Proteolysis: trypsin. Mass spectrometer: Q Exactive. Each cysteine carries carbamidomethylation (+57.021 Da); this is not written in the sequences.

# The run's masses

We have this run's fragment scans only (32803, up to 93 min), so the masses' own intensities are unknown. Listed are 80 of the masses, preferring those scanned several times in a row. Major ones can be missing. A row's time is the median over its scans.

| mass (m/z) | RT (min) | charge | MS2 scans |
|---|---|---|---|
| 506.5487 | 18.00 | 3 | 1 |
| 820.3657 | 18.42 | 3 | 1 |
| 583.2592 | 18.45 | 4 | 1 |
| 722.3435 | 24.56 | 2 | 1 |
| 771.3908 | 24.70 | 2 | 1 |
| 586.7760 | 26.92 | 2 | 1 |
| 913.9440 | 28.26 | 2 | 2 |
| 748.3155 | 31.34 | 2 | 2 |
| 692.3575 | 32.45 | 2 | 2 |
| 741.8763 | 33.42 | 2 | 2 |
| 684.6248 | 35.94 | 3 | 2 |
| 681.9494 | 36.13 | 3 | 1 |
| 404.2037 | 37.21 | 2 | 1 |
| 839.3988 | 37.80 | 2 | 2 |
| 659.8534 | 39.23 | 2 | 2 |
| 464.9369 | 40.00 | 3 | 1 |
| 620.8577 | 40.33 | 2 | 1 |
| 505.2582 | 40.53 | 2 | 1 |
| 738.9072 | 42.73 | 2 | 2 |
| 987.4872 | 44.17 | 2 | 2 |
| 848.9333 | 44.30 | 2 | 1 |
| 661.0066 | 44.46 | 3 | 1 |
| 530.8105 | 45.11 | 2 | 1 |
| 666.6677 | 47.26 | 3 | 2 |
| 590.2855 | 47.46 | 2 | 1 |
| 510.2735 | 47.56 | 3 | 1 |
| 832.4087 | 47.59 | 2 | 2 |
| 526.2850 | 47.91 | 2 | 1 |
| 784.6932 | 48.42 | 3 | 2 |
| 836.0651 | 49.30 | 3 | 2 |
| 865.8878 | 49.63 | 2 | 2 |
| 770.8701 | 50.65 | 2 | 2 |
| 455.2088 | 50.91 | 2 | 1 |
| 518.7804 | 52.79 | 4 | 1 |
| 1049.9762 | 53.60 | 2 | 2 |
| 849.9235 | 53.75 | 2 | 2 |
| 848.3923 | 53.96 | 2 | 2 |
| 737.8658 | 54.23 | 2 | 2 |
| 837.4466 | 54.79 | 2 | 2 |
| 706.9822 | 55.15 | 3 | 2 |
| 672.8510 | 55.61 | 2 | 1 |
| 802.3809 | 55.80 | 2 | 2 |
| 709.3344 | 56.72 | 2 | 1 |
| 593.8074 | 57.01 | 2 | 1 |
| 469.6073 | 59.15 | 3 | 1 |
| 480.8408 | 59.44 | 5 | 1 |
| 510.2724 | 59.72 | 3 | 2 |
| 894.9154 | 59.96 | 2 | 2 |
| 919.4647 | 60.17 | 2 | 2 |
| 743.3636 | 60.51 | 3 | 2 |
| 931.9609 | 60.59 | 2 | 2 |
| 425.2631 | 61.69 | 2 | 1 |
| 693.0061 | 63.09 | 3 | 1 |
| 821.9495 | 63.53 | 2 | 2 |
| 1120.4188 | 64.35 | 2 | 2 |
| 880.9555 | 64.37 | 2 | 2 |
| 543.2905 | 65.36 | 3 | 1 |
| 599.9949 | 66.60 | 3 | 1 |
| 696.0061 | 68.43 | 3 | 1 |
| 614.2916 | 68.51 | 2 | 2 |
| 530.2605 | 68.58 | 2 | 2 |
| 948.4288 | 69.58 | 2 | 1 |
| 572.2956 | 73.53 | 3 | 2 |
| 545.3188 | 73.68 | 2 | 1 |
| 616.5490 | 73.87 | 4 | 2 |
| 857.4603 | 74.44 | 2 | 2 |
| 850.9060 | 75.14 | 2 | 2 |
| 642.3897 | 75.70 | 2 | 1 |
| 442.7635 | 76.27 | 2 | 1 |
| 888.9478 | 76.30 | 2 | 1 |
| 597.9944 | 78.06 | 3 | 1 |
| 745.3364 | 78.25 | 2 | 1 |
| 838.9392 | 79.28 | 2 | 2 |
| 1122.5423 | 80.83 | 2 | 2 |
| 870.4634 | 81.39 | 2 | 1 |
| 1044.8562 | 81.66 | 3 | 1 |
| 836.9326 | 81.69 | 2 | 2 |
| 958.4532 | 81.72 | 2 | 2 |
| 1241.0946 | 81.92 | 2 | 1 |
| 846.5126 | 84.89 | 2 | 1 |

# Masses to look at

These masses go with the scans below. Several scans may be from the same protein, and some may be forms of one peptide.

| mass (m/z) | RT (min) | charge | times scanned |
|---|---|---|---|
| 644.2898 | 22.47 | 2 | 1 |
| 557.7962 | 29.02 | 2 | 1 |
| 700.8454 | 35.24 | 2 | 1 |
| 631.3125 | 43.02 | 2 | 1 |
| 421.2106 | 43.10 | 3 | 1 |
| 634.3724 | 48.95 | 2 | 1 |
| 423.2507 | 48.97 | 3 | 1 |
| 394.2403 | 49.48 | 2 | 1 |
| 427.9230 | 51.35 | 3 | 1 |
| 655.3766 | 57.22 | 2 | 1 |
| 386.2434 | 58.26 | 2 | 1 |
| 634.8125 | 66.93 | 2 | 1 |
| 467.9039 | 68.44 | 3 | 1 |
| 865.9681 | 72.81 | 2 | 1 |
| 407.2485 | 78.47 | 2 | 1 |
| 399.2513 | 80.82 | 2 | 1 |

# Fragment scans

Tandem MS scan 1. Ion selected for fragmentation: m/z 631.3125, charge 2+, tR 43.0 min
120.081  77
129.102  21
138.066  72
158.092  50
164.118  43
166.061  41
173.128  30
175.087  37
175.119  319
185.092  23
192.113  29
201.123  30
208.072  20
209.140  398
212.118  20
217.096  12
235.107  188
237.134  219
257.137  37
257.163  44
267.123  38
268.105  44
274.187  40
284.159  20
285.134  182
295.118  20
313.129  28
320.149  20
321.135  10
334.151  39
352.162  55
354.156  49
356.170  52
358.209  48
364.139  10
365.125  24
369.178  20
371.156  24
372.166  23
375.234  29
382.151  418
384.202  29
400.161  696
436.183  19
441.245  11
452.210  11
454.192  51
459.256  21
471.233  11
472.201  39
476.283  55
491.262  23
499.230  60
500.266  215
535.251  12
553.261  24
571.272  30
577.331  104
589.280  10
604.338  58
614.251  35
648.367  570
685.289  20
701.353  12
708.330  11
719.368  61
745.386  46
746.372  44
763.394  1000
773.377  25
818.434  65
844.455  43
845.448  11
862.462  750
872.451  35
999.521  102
Peptide call: DFHVDATTTVR [0.99]
Identified fragments: 175.119 (y1 +R), 274.187 (y2 +V), 375.234 (y3 +T), 476.283 (y4 +T), 577.331 (y5 +T), 648.367 (y6 +A), 763.394 (y7 +D), 862.462 (y8 +V), 999.521 (y9 +H), 500.266 (y9(2+)), 400.161 (b3 +DFH), 499.230 (b4 +V), 614.251 (b5 +D), 685.289 (b6 +A), 158.092 (y1-17), 257.163 (y2-17), 358.209 (y3-17), 459.256 (y4-17), 745.386 (y7-18), 746.372 (y7-17), 844.455 (y8-18), 491.262 (y9-18(2+)), 382.151 (b3-18), 535.251 (b10-18(2+)), 235.107 (a2), 372.166 (a3), 471.233 (a4), 173.128 (int. TV-28), 201.123 (int. TV), 209.140 (int. HV-28), 237.134 (int. HV), 257.137 (int. FH-28), 285.134 (int. FH), 352.162 (int. HVD), 384.202 (int. FHV), 120.081 (immonium F)

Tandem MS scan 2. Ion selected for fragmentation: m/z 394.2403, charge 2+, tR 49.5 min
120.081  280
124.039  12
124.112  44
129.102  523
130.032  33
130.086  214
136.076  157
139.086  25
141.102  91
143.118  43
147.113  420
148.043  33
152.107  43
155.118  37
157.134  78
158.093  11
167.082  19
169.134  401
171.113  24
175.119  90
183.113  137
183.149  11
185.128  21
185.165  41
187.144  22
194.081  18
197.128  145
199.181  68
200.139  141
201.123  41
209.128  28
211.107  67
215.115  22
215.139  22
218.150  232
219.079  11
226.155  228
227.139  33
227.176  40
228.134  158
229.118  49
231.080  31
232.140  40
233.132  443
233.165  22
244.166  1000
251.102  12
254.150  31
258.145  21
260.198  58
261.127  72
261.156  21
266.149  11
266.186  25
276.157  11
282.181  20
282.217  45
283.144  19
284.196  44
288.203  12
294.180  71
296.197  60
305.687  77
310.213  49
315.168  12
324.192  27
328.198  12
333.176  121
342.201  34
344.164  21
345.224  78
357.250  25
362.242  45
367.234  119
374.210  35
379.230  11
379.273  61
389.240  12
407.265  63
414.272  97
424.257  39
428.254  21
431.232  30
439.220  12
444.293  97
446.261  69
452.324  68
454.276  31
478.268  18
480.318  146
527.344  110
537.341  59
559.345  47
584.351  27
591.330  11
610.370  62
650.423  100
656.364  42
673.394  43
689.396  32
Peptide call: M[Oxidation]LLLGPK [0.45]; alternatively M[Oxidation]LLGLPK [0.10]; alternatively VQLLDAK with an M+1 precursor [0.10]; alternatively LNLIGEK with an M+1 precursor [0.10]
Identified fragments, taking the likeliest candidate: 147.113 (y1 +K), 244.166 (y2 +P), 414.272 (y4 +LG), 261.127 (b2 +M[Oxidation]L), 374.210 (b3 +L), 129.102 (y1-18), 130.086 (y1-17), 226.155 (y2-18), 227.139 (y2-17), 197.128 (b2-64), 310.213 (b3-64), 480.318 (b5-64), 233.132 (a2), 362.242 (p-64(2+)), 284.196 (int. LLG)

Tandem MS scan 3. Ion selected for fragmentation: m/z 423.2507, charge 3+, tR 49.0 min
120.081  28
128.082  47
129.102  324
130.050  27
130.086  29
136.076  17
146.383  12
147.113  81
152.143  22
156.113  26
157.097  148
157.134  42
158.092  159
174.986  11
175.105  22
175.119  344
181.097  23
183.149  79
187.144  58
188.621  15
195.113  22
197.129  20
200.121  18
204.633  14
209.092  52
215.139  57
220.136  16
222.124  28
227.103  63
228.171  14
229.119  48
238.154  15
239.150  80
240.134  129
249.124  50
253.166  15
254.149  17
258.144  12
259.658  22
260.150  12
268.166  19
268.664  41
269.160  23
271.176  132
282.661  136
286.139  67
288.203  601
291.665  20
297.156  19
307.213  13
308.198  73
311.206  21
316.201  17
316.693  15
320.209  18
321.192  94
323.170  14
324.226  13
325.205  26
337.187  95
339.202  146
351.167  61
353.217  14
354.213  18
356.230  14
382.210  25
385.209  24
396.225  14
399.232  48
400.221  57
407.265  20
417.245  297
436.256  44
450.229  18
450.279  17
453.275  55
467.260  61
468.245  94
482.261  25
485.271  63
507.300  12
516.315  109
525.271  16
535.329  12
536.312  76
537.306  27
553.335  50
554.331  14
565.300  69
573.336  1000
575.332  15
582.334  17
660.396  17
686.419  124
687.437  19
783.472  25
Peptide call: QKVEPLGVELR [0.99]
Identified fragments: 175.119 (y1 +R), 288.203 (y2 +L), 417.245 (y3 +E), 516.315 (y4 +V), 573.336 (y5 +G), 686.419 (y6 +L), 783.472 (y7 +P), 356.230 (b3 +QKV), 485.271 (b4 +E), 291.665 (b5(2+) +P), 158.092 (y1-17), 271.176 (y2-17), 399.232 (y3-18), 400.221 (y3-17), 200.121 (y3-18(2+)), 239.150 (b2-18), 240.134 (b2-17), 120.081 (b2-18(2+)), 339.202 (b3-17), 467.260 (b4-18), 468.245 (b4-17), 565.300 (b5-17), 282.661 (b5-18(2+)), 482.261 (b9-17(2+)), 129.102 (int. GV-28), 157.097 (int. GV), 209.092 (int. EP-18), 227.103 (int. EP), 228.171 (int. KV), 229.119 (int. VE), 268.166 (int. PLG), 286.139 (int. GVE)

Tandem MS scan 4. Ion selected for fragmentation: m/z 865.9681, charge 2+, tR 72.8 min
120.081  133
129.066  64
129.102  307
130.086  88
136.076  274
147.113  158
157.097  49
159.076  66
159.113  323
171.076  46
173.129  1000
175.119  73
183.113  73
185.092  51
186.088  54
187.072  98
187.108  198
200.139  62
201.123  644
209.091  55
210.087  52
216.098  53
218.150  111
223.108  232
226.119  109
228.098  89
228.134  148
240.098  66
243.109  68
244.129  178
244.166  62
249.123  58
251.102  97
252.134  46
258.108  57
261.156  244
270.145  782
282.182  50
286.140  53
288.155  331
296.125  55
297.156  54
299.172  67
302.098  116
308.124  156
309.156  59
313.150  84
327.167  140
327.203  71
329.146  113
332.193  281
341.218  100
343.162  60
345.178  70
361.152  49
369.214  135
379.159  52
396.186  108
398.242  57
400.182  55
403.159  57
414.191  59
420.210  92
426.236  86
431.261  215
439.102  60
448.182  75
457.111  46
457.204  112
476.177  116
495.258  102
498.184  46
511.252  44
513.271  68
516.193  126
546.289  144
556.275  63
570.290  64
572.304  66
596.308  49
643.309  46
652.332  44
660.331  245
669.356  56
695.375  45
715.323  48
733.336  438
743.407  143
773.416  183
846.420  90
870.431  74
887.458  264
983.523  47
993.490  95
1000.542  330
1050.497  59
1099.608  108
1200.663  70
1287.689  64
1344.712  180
Peptide call: SISVGSTVLNLNDVANK [0.99]
Identified fragments: 147.113 (y1 +K), 261.156 (y2 +N), 332.193 (y3 +A), 431.261 (y4 +V), 546.289 (y5 +D), 660.331 (y6 +N), 773.416 (y7 +L), 887.458 (y8 +N), 1000.542 (y9 +L), 1099.608 (y10 +V), 1200.663 (y11 +T), 1287.689 (y12 +S), 1344.712 (y13 +G), 201.123 (b2 +SI), 288.155 (b3 +S), 129.102 (y1-18), 130.086 (y1-17), 244.129 (y2-17), 643.309 (y6-17), 870.431 (y8-17), 983.523 (y9-17), 183.113 (b2-18), 270.145 (b3-18), 369.214 (b4-18), 426.236 (b5-18), 513.271 (b6-18), 173.129 (a2), 157.097 (int. VG), 159.113 (int. SV-28), 186.088 (int. AN), 187.108 (int. SV), 200.139 (int. LN-28), 228.134 (int. LN), 286.140 (int. DVA), 327.203 (int. VLN), 329.146 (int. NDV), 341.218 (int. LNL), 343.162 (int. LND), 345.178 (int. VGST), 400.182 (int. NDVA), 457.204 (int. NLND)

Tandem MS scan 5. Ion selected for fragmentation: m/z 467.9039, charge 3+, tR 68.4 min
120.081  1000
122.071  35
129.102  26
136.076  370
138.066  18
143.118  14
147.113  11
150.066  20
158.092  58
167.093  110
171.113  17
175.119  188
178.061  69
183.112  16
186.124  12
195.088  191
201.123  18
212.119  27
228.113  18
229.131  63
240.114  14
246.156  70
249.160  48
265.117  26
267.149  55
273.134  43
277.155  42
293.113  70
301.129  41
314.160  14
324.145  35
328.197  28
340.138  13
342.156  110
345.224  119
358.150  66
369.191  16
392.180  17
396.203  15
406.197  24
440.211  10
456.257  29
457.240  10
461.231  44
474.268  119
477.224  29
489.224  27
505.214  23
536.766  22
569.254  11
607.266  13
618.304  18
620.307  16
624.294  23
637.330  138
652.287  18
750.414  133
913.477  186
Peptide call: FFGHYLYEVAR [0.99]
Identified fragments: 175.119 (y1 +R), 246.156 (y2 +A), 345.224 (y3 +V), 474.268 (y4 +E), 637.330 (y5 +Y), 750.414 (y6 +L), 913.477 (y7 +Y), 457.240 (y7(2+)), 489.224 (b4), 652.287 (b5 +Y), 158.092 (y1-17), 229.131 (y2-17), 328.197 (y3-17), 456.257 (y4-18), 620.307 (y5-17), 267.149 (a2), 461.231 (a4), 624.294 (a5), 143.118 (int. VA-28), 167.093 (int. GH-28), 171.113 (int. VA), 195.088 (int. GH), 249.160 (int. YL-28), 265.117 (int. YE-28), 273.134 (int. HY-28), 277.155 (int. YL), 293.113 (int. YE), 301.129 (int. HY), 342.156 (int. FGH), 358.150 (int. GHY), 392.180 (int. YEV), 406.197 (int. LYE), 120.081 (immonium F), 136.076 (immonium Y)

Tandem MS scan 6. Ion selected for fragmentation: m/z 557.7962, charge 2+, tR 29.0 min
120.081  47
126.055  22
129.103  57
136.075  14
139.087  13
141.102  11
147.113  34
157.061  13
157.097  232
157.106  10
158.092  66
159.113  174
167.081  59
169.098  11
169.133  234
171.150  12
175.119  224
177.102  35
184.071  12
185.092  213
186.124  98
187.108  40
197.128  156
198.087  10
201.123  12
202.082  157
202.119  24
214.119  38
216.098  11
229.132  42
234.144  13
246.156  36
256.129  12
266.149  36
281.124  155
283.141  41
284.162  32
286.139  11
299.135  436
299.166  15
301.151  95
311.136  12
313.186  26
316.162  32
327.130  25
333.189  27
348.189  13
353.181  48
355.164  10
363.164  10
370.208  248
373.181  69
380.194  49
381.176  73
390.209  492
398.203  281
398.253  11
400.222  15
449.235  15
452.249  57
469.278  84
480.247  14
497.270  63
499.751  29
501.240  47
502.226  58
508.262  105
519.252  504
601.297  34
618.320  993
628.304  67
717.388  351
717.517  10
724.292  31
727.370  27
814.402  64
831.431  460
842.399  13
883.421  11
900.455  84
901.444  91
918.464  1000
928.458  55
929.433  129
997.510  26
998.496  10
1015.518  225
Peptide call: VPSNVVEGSAR [0.99]
Identified fragments: 175.119 (y1 +R), 246.156 (y2 +A), 333.189 (y3 +S), 390.209 (y4 +G), 519.252 (y5 +E), 618.320 (y6 +V), 717.388 (y7 +V), 831.431 (y8 +N), 918.464 (y9 +S), 1015.518 (y10 +P), 508.262 (y10(2+)), 197.128 (b2 +VP), 284.162 (b3 +S), 398.203 (b4 +N), 497.270 (b5 +V), 157.106 (y1-18), 158.092 (y1-17), 229.132 (y2-17), 316.162 (y3-17), 373.181 (y4-17), 501.240 (y5-18), 502.226 (y5-17), 601.297 (y6-17), 301.151 (y6-17(2+)), 814.402 (y8-17), 900.455 (y9-18), 901.444 (y9-17), 997.510 (y10-18), 998.496 (y10-17), 499.751 (y10-17(2+)), 266.149 (b3-18), 380.194 (b4-18), 381.176 (b4-17), 480.247 (b5-17), 169.133 (a2), 370.208 (a4), 469.278 (a5), 157.097 (int. PS-28), 167.081 (int. PS-18), 184.071 (int. SN-18), 185.092 (int. PS), 186.124 (int. NV-28), 198.087 (int. GSA-18), 202.082 (int. SN), 214.119 (int. NV), 216.098 (int. GSA), 281.124 (int. PSN-18), 286.139 (int. VEG), 299.135 (int. PSN), 313.186 (int. NVV), 400.222 (int. SNVV)

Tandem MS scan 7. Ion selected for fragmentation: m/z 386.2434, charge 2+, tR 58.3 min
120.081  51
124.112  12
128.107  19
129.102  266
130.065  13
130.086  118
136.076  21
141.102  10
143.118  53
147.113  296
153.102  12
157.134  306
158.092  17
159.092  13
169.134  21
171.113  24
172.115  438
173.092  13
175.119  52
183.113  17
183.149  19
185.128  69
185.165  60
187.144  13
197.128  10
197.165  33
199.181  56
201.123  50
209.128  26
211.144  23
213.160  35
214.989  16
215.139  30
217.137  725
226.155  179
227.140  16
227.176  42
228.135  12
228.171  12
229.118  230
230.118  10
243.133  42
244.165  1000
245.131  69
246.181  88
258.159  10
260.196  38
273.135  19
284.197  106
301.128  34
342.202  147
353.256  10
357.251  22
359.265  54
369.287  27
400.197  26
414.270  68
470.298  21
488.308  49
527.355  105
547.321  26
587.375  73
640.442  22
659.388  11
Peptide call: MLLLGPK [0.95]
Identified fragments: 147.113 (y1 +K), 244.165 (y2 +P), 414.270 (y4 +LG), 527.355 (y5 +L), 640.442 (y6 +L), 245.131 (b2 +ML), 129.102 (y1-18), 130.086 (y1-17), 226.155 (y2-18), 227.140 (y2-17), 217.137 (a2), 143.118 (int. LG-28), 171.113 (int. LG), 199.181 (int. LL-28), 227.176 (int. LL), 284.197 (int. LLG)

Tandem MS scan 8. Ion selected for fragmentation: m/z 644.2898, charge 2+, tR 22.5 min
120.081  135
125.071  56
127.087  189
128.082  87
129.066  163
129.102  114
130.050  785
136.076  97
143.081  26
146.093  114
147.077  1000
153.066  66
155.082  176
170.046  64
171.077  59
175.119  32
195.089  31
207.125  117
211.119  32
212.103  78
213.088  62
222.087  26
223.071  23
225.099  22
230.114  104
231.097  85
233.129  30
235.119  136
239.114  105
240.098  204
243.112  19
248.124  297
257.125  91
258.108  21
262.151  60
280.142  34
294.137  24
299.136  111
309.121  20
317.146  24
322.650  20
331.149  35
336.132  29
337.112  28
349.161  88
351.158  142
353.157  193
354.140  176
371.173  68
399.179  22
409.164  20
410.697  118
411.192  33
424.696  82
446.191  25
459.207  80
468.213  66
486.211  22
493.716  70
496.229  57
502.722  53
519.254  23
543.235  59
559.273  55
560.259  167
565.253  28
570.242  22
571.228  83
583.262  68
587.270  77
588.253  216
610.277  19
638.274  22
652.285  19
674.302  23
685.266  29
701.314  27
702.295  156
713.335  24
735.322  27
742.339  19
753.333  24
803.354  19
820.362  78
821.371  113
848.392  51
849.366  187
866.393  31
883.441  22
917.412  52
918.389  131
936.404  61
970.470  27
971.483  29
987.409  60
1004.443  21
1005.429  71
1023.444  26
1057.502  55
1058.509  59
Peptide call: QQNPHGGFSSTQ [0.99]
Identified fragments: 147.077 (y1 +Q), 248.124 (y2 +T), 820.362 (y8), 917.412 (y9 +P), 459.207 (y9(2+)), 257.125 (b2 +QQ), 371.173 (b3 +N), 866.393 (b8), 129.066 (y1-18), 130.050 (y1-17), 230.114 (y2-18), 231.097 (y2-17), 317.146 (y3-18), 239.114 (b2-18), 240.098 (b2-17), 353.157 (b3-18), 354.140 (b3-17), 587.270 (b5-18), 588.253 (b5-17), 322.650 (b6-18(2+)), 701.314 (b7-18), 702.295 (b7-17), 351.158 (b7-18(2+)), 849.366 (b8-17), 424.696 (b8-18(2+)), 936.404 (b9-17), 195.089 (int. HG), 207.125 (int. PH-28), 212.103 (int. NP), 235.119 (int. PH), 349.161 (int. NPH), 399.179 (int. HGGF), 496.229 (int. PHGGF), 583.262 (int. PHGGFS), 120.081 (immonium F)

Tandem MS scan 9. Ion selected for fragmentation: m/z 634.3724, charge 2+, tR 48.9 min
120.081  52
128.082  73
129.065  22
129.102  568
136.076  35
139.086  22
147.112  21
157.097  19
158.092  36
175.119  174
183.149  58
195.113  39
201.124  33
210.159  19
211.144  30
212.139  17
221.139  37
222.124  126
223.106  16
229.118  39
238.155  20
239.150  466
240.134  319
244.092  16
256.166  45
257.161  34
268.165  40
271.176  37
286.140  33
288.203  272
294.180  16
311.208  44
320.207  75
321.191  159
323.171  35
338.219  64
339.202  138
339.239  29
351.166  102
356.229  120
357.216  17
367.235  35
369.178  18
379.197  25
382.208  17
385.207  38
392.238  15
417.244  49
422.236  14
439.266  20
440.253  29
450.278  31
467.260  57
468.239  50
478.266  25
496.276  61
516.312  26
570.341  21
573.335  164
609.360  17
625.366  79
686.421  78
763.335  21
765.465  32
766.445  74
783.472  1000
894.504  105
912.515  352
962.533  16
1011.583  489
The same neutral mass as scan 3, in a different charge state and at about the same time. Shared peaks include that scan's b3, y1, y2, y3, y4, y5, y6 and y7.
Peptide call: QKVEPLGVELR [0.99]
Identified fragments: 175.119 (y1 +R), 288.203 (y2 +L), 417.244 (y3 +E), 516.312 (y4 +V), 573.335 (y5 +G), 686.421 (y6 +L), 783.472 (y7 +P), 392.238 (y7(2+)), 912.515 (y8 +E), 1011.583 (y9 +V), 570.341 (y10(2+) +K), 257.161 (b2 +QK), 356.229 (b3 +V), 158.092 (y1-17), 271.176 (y2-17), 765.465 (y7-18), 766.445 (y7-17), 894.504 (y8-18), 239.150 (b2-18), 240.134 (b2-17), 338.219 (b3-18), 339.202 (b3-17), 467.260 (b4-18), 962.533 (b9-18), 625.366 (p-18(2+)), 129.102 (int. GV-28), 157.097 (int. GV), 183.149 (int. PL-28), 201.124 (int. VE-28), 211.144 (int. PL), 229.118 (int. VE), 268.165 (int. PLG), 286.140 (int. GVE), 357.216 (int. KVE), 367.235 (int. PLGV), 496.276 (int. PLGVE), 609.360 (int. PLGVEL)

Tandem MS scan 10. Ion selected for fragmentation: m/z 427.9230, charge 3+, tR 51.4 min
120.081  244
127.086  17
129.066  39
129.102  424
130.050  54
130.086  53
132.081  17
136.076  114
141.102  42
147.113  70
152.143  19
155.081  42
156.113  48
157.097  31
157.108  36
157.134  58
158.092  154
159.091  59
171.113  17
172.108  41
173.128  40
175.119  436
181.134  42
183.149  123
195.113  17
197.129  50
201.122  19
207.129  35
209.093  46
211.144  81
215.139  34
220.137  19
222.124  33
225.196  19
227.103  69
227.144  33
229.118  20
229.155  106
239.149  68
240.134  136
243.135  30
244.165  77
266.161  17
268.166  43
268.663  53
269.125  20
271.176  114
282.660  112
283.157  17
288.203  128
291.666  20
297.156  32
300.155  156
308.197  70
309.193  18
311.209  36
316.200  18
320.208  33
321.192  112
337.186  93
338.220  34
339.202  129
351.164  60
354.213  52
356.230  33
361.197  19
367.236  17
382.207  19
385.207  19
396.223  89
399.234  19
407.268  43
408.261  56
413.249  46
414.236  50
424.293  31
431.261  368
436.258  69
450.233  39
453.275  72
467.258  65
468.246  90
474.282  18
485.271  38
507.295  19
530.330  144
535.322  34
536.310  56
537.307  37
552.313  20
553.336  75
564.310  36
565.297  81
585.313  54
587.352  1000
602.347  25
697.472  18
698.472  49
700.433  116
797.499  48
Compared with scan 3, the neutral mass is about 14.02 Da heavier. The peaks in common include that scan's b3, b4, b5(2+), y1 and y2. Shifted by that mass: scan 3's y3 to 431.261, y4 to 530.330, y5 to 587.352, y6 to 700.433.
Peptide call: QKVEPLGVE[Methyl]LR [0.90]
Identified fragments: 175.119 (y1 +R), 288.203 (y2 +L), 431.261 (y3 +E[Methyl]), 530.330 (y4 +V), 587.352 (y5 +G), 700.433 (y6 +L), 356.230 (b3 +QKV), 485.271 (b4 +E), 291.666 (b5(2+) +P), 157.108 (y1-18), 158.092 (y1-17), 271.176 (y2-17), 413.249 (y3-18), 414.236 (y3-17), 207.129 (y3-18(2+)), 239.149 (b2-18), 240.134 (b2-17), 120.081 (b2-18(2+)), 338.220 (b3-18), 339.202 (b3-17), 467.258 (b4-18), 468.246 (b4-17), 564.310 (b5-18), 565.297 (b5-17), 282.660 (b5-18(2+)), 129.102 (int. GV-28), 157.097 (int. GV), 171.113 (int. LG), 183.149 (int. PL-28), 201.122 (int. VE-28), 209.093 (int. EP-18), 211.144 (int. PL), 215.139 (int. VE[Methyl]-28), 227.103 (int. EP), 229.118 (int. VE), 243.135 (int. VE[Methyl]), 268.166 (int. PLG), 300.155 (int. GVE[Methyl]), 367.236 (int. PLGV)

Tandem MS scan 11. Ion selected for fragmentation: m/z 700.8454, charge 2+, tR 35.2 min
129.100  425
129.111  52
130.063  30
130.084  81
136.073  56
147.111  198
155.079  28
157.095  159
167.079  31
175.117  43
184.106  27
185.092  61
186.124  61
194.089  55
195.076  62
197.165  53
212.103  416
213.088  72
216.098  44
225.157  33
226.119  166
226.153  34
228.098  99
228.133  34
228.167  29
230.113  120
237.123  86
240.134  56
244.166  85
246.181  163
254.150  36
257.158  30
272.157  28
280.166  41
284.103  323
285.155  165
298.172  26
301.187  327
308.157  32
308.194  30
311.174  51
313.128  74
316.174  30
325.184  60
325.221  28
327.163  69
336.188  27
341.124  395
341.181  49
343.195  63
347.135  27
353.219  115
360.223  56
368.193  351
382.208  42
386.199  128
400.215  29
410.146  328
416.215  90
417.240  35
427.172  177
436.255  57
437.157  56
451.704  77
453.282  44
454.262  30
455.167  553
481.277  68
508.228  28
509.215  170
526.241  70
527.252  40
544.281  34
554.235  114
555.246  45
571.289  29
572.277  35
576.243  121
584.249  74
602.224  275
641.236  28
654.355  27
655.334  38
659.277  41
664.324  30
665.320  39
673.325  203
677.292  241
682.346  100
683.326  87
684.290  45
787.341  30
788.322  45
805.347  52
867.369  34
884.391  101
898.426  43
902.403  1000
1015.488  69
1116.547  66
Peptide call: GVQTLPQTCDGPK [0.99]
Identified fragments: 147.111 (y1 +K), 244.166 (y2 +P), 301.187 (y3 +G), 416.215 (y4 +D), 576.243 (y5 +C), 677.292 (y6 +T), 805.347 (y7 +Q), 902.403 (y8 +P), 451.704 (y8(2+)), 1015.488 (y9 +L), 1116.547 (y10 +T), 157.095 (b2 +GV), 285.155 (b3 +Q), 386.199 (b4 +T), 130.084 (y1-17), 226.153 (y2-18), 659.277 (y6-18), 787.341 (y7-18), 788.322 (y7-17), 884.391 (y8-18), 368.193 (b4-18), 481.277 (b5-18), 129.100 (a2), 257.158 (a3), 327.163 (int. PQT), 343.195 (int. QTL), 602.224 (int. PQTCD)

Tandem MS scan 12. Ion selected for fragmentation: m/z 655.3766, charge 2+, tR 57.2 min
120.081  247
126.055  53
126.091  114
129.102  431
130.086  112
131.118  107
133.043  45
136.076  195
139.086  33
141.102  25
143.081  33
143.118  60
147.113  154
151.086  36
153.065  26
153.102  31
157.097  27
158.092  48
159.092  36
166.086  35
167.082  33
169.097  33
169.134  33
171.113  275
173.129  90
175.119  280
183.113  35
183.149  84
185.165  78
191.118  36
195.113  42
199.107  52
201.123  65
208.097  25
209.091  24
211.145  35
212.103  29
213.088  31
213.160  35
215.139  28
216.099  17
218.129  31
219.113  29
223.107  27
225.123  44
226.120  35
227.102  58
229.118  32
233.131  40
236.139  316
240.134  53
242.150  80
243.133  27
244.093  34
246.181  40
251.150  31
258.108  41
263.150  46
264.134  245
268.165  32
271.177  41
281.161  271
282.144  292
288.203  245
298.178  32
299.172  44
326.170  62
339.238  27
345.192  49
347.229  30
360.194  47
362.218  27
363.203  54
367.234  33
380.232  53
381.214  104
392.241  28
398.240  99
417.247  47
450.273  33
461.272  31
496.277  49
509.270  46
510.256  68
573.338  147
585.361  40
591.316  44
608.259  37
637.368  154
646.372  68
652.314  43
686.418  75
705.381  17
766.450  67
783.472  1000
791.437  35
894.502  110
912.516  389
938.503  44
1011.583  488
Relative to scan 3, the neutral mass is about 42.01 Da heavier. Shared peaks include scan 3's y1, y2, y3, y5, y6 and y7. Moved by the same mass: scan 3's b3 to 398.240.
Peptide call: [Acetyl]-QKVEPLGVELR [0.70]; alternatively QK[Acetyl]VEPLGVELR [0.15]
Positional isomers that this scan does not fully resolve.
Identified fragments, taking the likeliest candidate: 175.119 (y1 +R), 288.203 (y2 +L), 417.247 (y3 +E), 573.338 (y5 +GV), 686.418 (y6 +L), 783.472 (y7 +P), 392.241 (y7(2+)), 912.516 (y8 +E), 1011.583 (y9 +V), 299.172 (b2 +[Acetyl]-QK), 398.240 (b3 +V), 158.092 (y1-17), 766.450 (y7-17), 894.502 (y8-18), 281.161 (b2-18), 282.144 (b2-17), 380.232 (b3-18), 381.214 (b3-17), 509.270 (b4-18), 510.256 (b4-17), 143.081 (a1), 271.177 (a2), 646.372 (p-18(2+)), 129.102 (int. GV-28), 143.118 (int. LG-28), 157.097 (int. GV), 171.113 (int. LG), 183.149 (int. PL-28), 199.107 (int. EP-28), 201.123 (int. VE-28), 209.091 (int. EP-18), 211.145 (int. PL), 215.139 (int. EL-28), 225.123 (int. EL-18), 227.102 (int. EP), 229.118 (int. VE), 243.133 (int. EL), 268.165 (int. PLG), 326.170 (int. VEP), 367.234 (int. PLGV), 496.277 (int. PLGVE)

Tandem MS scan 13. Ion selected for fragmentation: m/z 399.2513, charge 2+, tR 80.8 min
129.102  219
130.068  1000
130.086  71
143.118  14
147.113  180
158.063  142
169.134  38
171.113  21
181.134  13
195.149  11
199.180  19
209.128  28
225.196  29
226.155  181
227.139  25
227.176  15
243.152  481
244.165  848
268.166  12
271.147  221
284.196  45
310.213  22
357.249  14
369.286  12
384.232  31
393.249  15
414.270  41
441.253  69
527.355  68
Relative to scan 7, the neutral mass is about 26.02 Da heavier. Recurring here: scan 7's y1, y2, y4 and y5. Moved by the same mass: that scan's b2 to 271.147.
Peptide call: [Delta:H(2)C(2)]-MLLLGPK [0.65]; alternatively [Delta:H(2)C(2)]-MLLGLPK [0.20]
These differ by one swap of neighbours.
Identified fragments, taking the likeliest candidate: 147.113 (y1 +K), 244.165 (y2 +P), 414.270 (y4 +LG), 527.355 (y5 +L), 158.063 (b1 +[Delta:H(2)C(2)]-M), 271.147 (b2 +L), 384.232 (b3 +L), 129.102 (y1-18), 130.086 (y1-17), 226.155 (y2-18), 227.139 (y2-17), 130.068 (a1), 243.152 (a2), 143.118 (int. LG-28), 171.113 (int. LG), 199.180 (int. LL-28), 227.176 (int. LL), 268.166 (int. LGP), 284.196 (int. LLG)

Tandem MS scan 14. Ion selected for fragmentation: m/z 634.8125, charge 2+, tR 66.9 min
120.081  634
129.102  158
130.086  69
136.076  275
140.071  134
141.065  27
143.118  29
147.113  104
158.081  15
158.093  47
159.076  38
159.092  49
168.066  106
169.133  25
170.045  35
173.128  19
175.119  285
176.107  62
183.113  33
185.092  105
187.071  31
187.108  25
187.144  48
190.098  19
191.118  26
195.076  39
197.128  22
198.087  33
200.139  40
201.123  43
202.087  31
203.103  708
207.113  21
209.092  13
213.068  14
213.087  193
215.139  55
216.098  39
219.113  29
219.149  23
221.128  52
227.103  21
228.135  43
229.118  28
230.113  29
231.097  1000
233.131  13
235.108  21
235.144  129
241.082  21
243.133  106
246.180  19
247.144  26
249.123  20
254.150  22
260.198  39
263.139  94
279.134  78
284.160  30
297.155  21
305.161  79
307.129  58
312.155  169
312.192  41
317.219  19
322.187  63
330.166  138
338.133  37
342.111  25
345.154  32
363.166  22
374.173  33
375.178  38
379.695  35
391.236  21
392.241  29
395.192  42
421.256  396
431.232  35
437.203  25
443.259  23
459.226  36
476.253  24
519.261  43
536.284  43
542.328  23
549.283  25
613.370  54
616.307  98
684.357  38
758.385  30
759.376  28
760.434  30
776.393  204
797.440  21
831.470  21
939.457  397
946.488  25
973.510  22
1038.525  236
Peptide call: TEVYE[Methyl]PDVFR [0.90]
Identified fragments: 175.119 (y1 +R), 322.187 (y2 +F), 421.256 (y3 +V), 536.284 (y4 +D), 776.393 (y6 +E[Methyl]P), 939.457 (y7 +Y), 1038.525 (y8 +V), 231.097 (b2 +TE), 330.166 (b3 +V), 158.093 (y1-17), 305.161 (y2-17), 519.261 (y4-17), 616.307 (y5-17), 758.385 (y6-18), 379.695 (y6-18(2+)), 213.087 (b2-18), 312.155 (b3-18), 203.103 (a2), 201.123 (int. EV-28), 219.149 (int. VF-28), 229.118 (int. EV), 235.144 (int. VY-28), 247.144 (int. VF), 263.139 (int. VY), 279.134 (int. YE[Methyl]-28), 307.129 (int. YE[Methyl]), 459.226 (int. PDVF), 120.081 (immonium F), 136.076 (immonium Y)

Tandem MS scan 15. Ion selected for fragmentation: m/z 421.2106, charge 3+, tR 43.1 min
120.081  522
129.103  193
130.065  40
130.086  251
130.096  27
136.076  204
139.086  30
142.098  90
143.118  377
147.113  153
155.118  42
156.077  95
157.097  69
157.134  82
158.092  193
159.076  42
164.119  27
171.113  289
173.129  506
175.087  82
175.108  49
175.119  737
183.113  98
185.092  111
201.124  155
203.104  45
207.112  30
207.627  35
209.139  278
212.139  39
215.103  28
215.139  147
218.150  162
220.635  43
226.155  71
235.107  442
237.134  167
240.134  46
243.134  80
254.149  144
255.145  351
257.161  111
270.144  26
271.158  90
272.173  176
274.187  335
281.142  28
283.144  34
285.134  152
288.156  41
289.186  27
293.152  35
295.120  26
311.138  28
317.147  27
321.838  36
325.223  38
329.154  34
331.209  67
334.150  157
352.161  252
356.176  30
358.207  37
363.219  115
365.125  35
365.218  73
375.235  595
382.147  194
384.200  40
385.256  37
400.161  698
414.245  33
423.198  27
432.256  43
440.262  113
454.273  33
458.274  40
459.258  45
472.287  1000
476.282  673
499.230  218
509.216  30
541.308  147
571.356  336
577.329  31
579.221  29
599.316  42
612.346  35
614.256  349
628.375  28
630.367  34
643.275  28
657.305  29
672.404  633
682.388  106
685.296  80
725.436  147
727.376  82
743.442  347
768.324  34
The same neutral mass as scan 1, at another charge and at about the same time. The peaks in common include scan 1's b4, b5, b6, y1, y2, y3, y4 and y5.
Peptide call: DFHVDATTTVR [0.99]
Identified fragments: 175.119 (y1 +R), 274.187 (y2 +V), 375.235 (y3 +T), 476.282 (y4 +T), 577.329 (y5 +T), 400.161 (b3 +DFH), 499.230 (b4 +V), 614.256 (b5 +D), 685.296 (b6 +A), 158.092 (y1-17), 257.161 (y2-17), 358.207 (y3-17), 458.274 (y4-18), 459.258 (y4-17), 382.147 (b3-18), 768.324 (b7-18), 235.107 (a2), 352.161 (int. HVD), 384.200 (int. FHV), 423.198 (int. HVDA), 120.081 (immonium F)

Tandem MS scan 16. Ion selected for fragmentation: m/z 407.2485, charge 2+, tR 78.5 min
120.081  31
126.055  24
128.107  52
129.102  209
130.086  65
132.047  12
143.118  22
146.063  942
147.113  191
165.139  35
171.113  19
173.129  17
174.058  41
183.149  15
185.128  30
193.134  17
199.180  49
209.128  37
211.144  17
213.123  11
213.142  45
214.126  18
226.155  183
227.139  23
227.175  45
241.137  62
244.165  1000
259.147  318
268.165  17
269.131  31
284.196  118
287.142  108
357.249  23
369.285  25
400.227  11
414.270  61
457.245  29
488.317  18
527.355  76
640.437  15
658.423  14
Against scan 7, the neutral mass is about 42.01 Da heavier. Shared peaks include scan 7's y1, y2, y4, y5 and y6. Moved by the same mass: scan 7's b2 to 287.142.
Peptide call: [Acetyl]-MLLLGPK [0.90]; alternatively [Acetyl]-MLLGLPK [0.10]
These differ by one swap of neighbours.
Identified fragments, taking the likeliest candidate: 147.113 (y1 +K), 244.165 (y2 +P), 414.270 (y4 +LG), 527.355 (y5 +L), 640.437 (y6 +L), 174.058 (b1 +[Acetyl]-M), 287.142 (b2 +L), 400.227 (b3 +L), 129.102 (y1-18), 130.086 (y1-17), 226.155 (y2-18), 227.139 (y2-17), 269.131 (b2-18), 146.063 (a1), 259.147 (a2), 143.118 (int. LG-28), 171.113 (int. LG), 199.180 (int. LL-28), 227.175 (int. LL), 268.165 (int. LGP), 284.196 (int. LLG)

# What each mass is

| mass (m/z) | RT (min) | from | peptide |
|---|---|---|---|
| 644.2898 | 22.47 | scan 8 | QQNPHGGFSSTQ |
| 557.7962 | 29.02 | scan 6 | VPSNVVEGSAR |
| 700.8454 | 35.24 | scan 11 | GVQTLPQTCDGPK |
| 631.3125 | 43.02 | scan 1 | DFHVDATTTVR |
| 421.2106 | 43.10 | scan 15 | DFHVDATTTVR |
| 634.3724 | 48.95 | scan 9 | QKVEPLGVELR |
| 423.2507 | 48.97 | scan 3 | QKVEPLGVELR |
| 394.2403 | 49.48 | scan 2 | M[Oxidation]LLLGPK (only a guess) |
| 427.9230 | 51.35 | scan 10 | QKVEPLGVE[Methyl]LR |
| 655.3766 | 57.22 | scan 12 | [Acetyl]-QKVEPLGVELR (site uncertain) |
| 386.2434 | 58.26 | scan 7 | MLLLGPK |
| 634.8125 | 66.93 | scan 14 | TEVYE[Methyl]PDVFR |
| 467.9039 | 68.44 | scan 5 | FFGHYLYEVAR |
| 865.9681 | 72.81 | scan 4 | SISVGSTVLNLNDVANK |
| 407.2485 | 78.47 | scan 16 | [Acetyl]-MLLLGPK |
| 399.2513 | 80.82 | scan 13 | [Delta:H(2)C(2)]-MLLLGPK (uncertain) |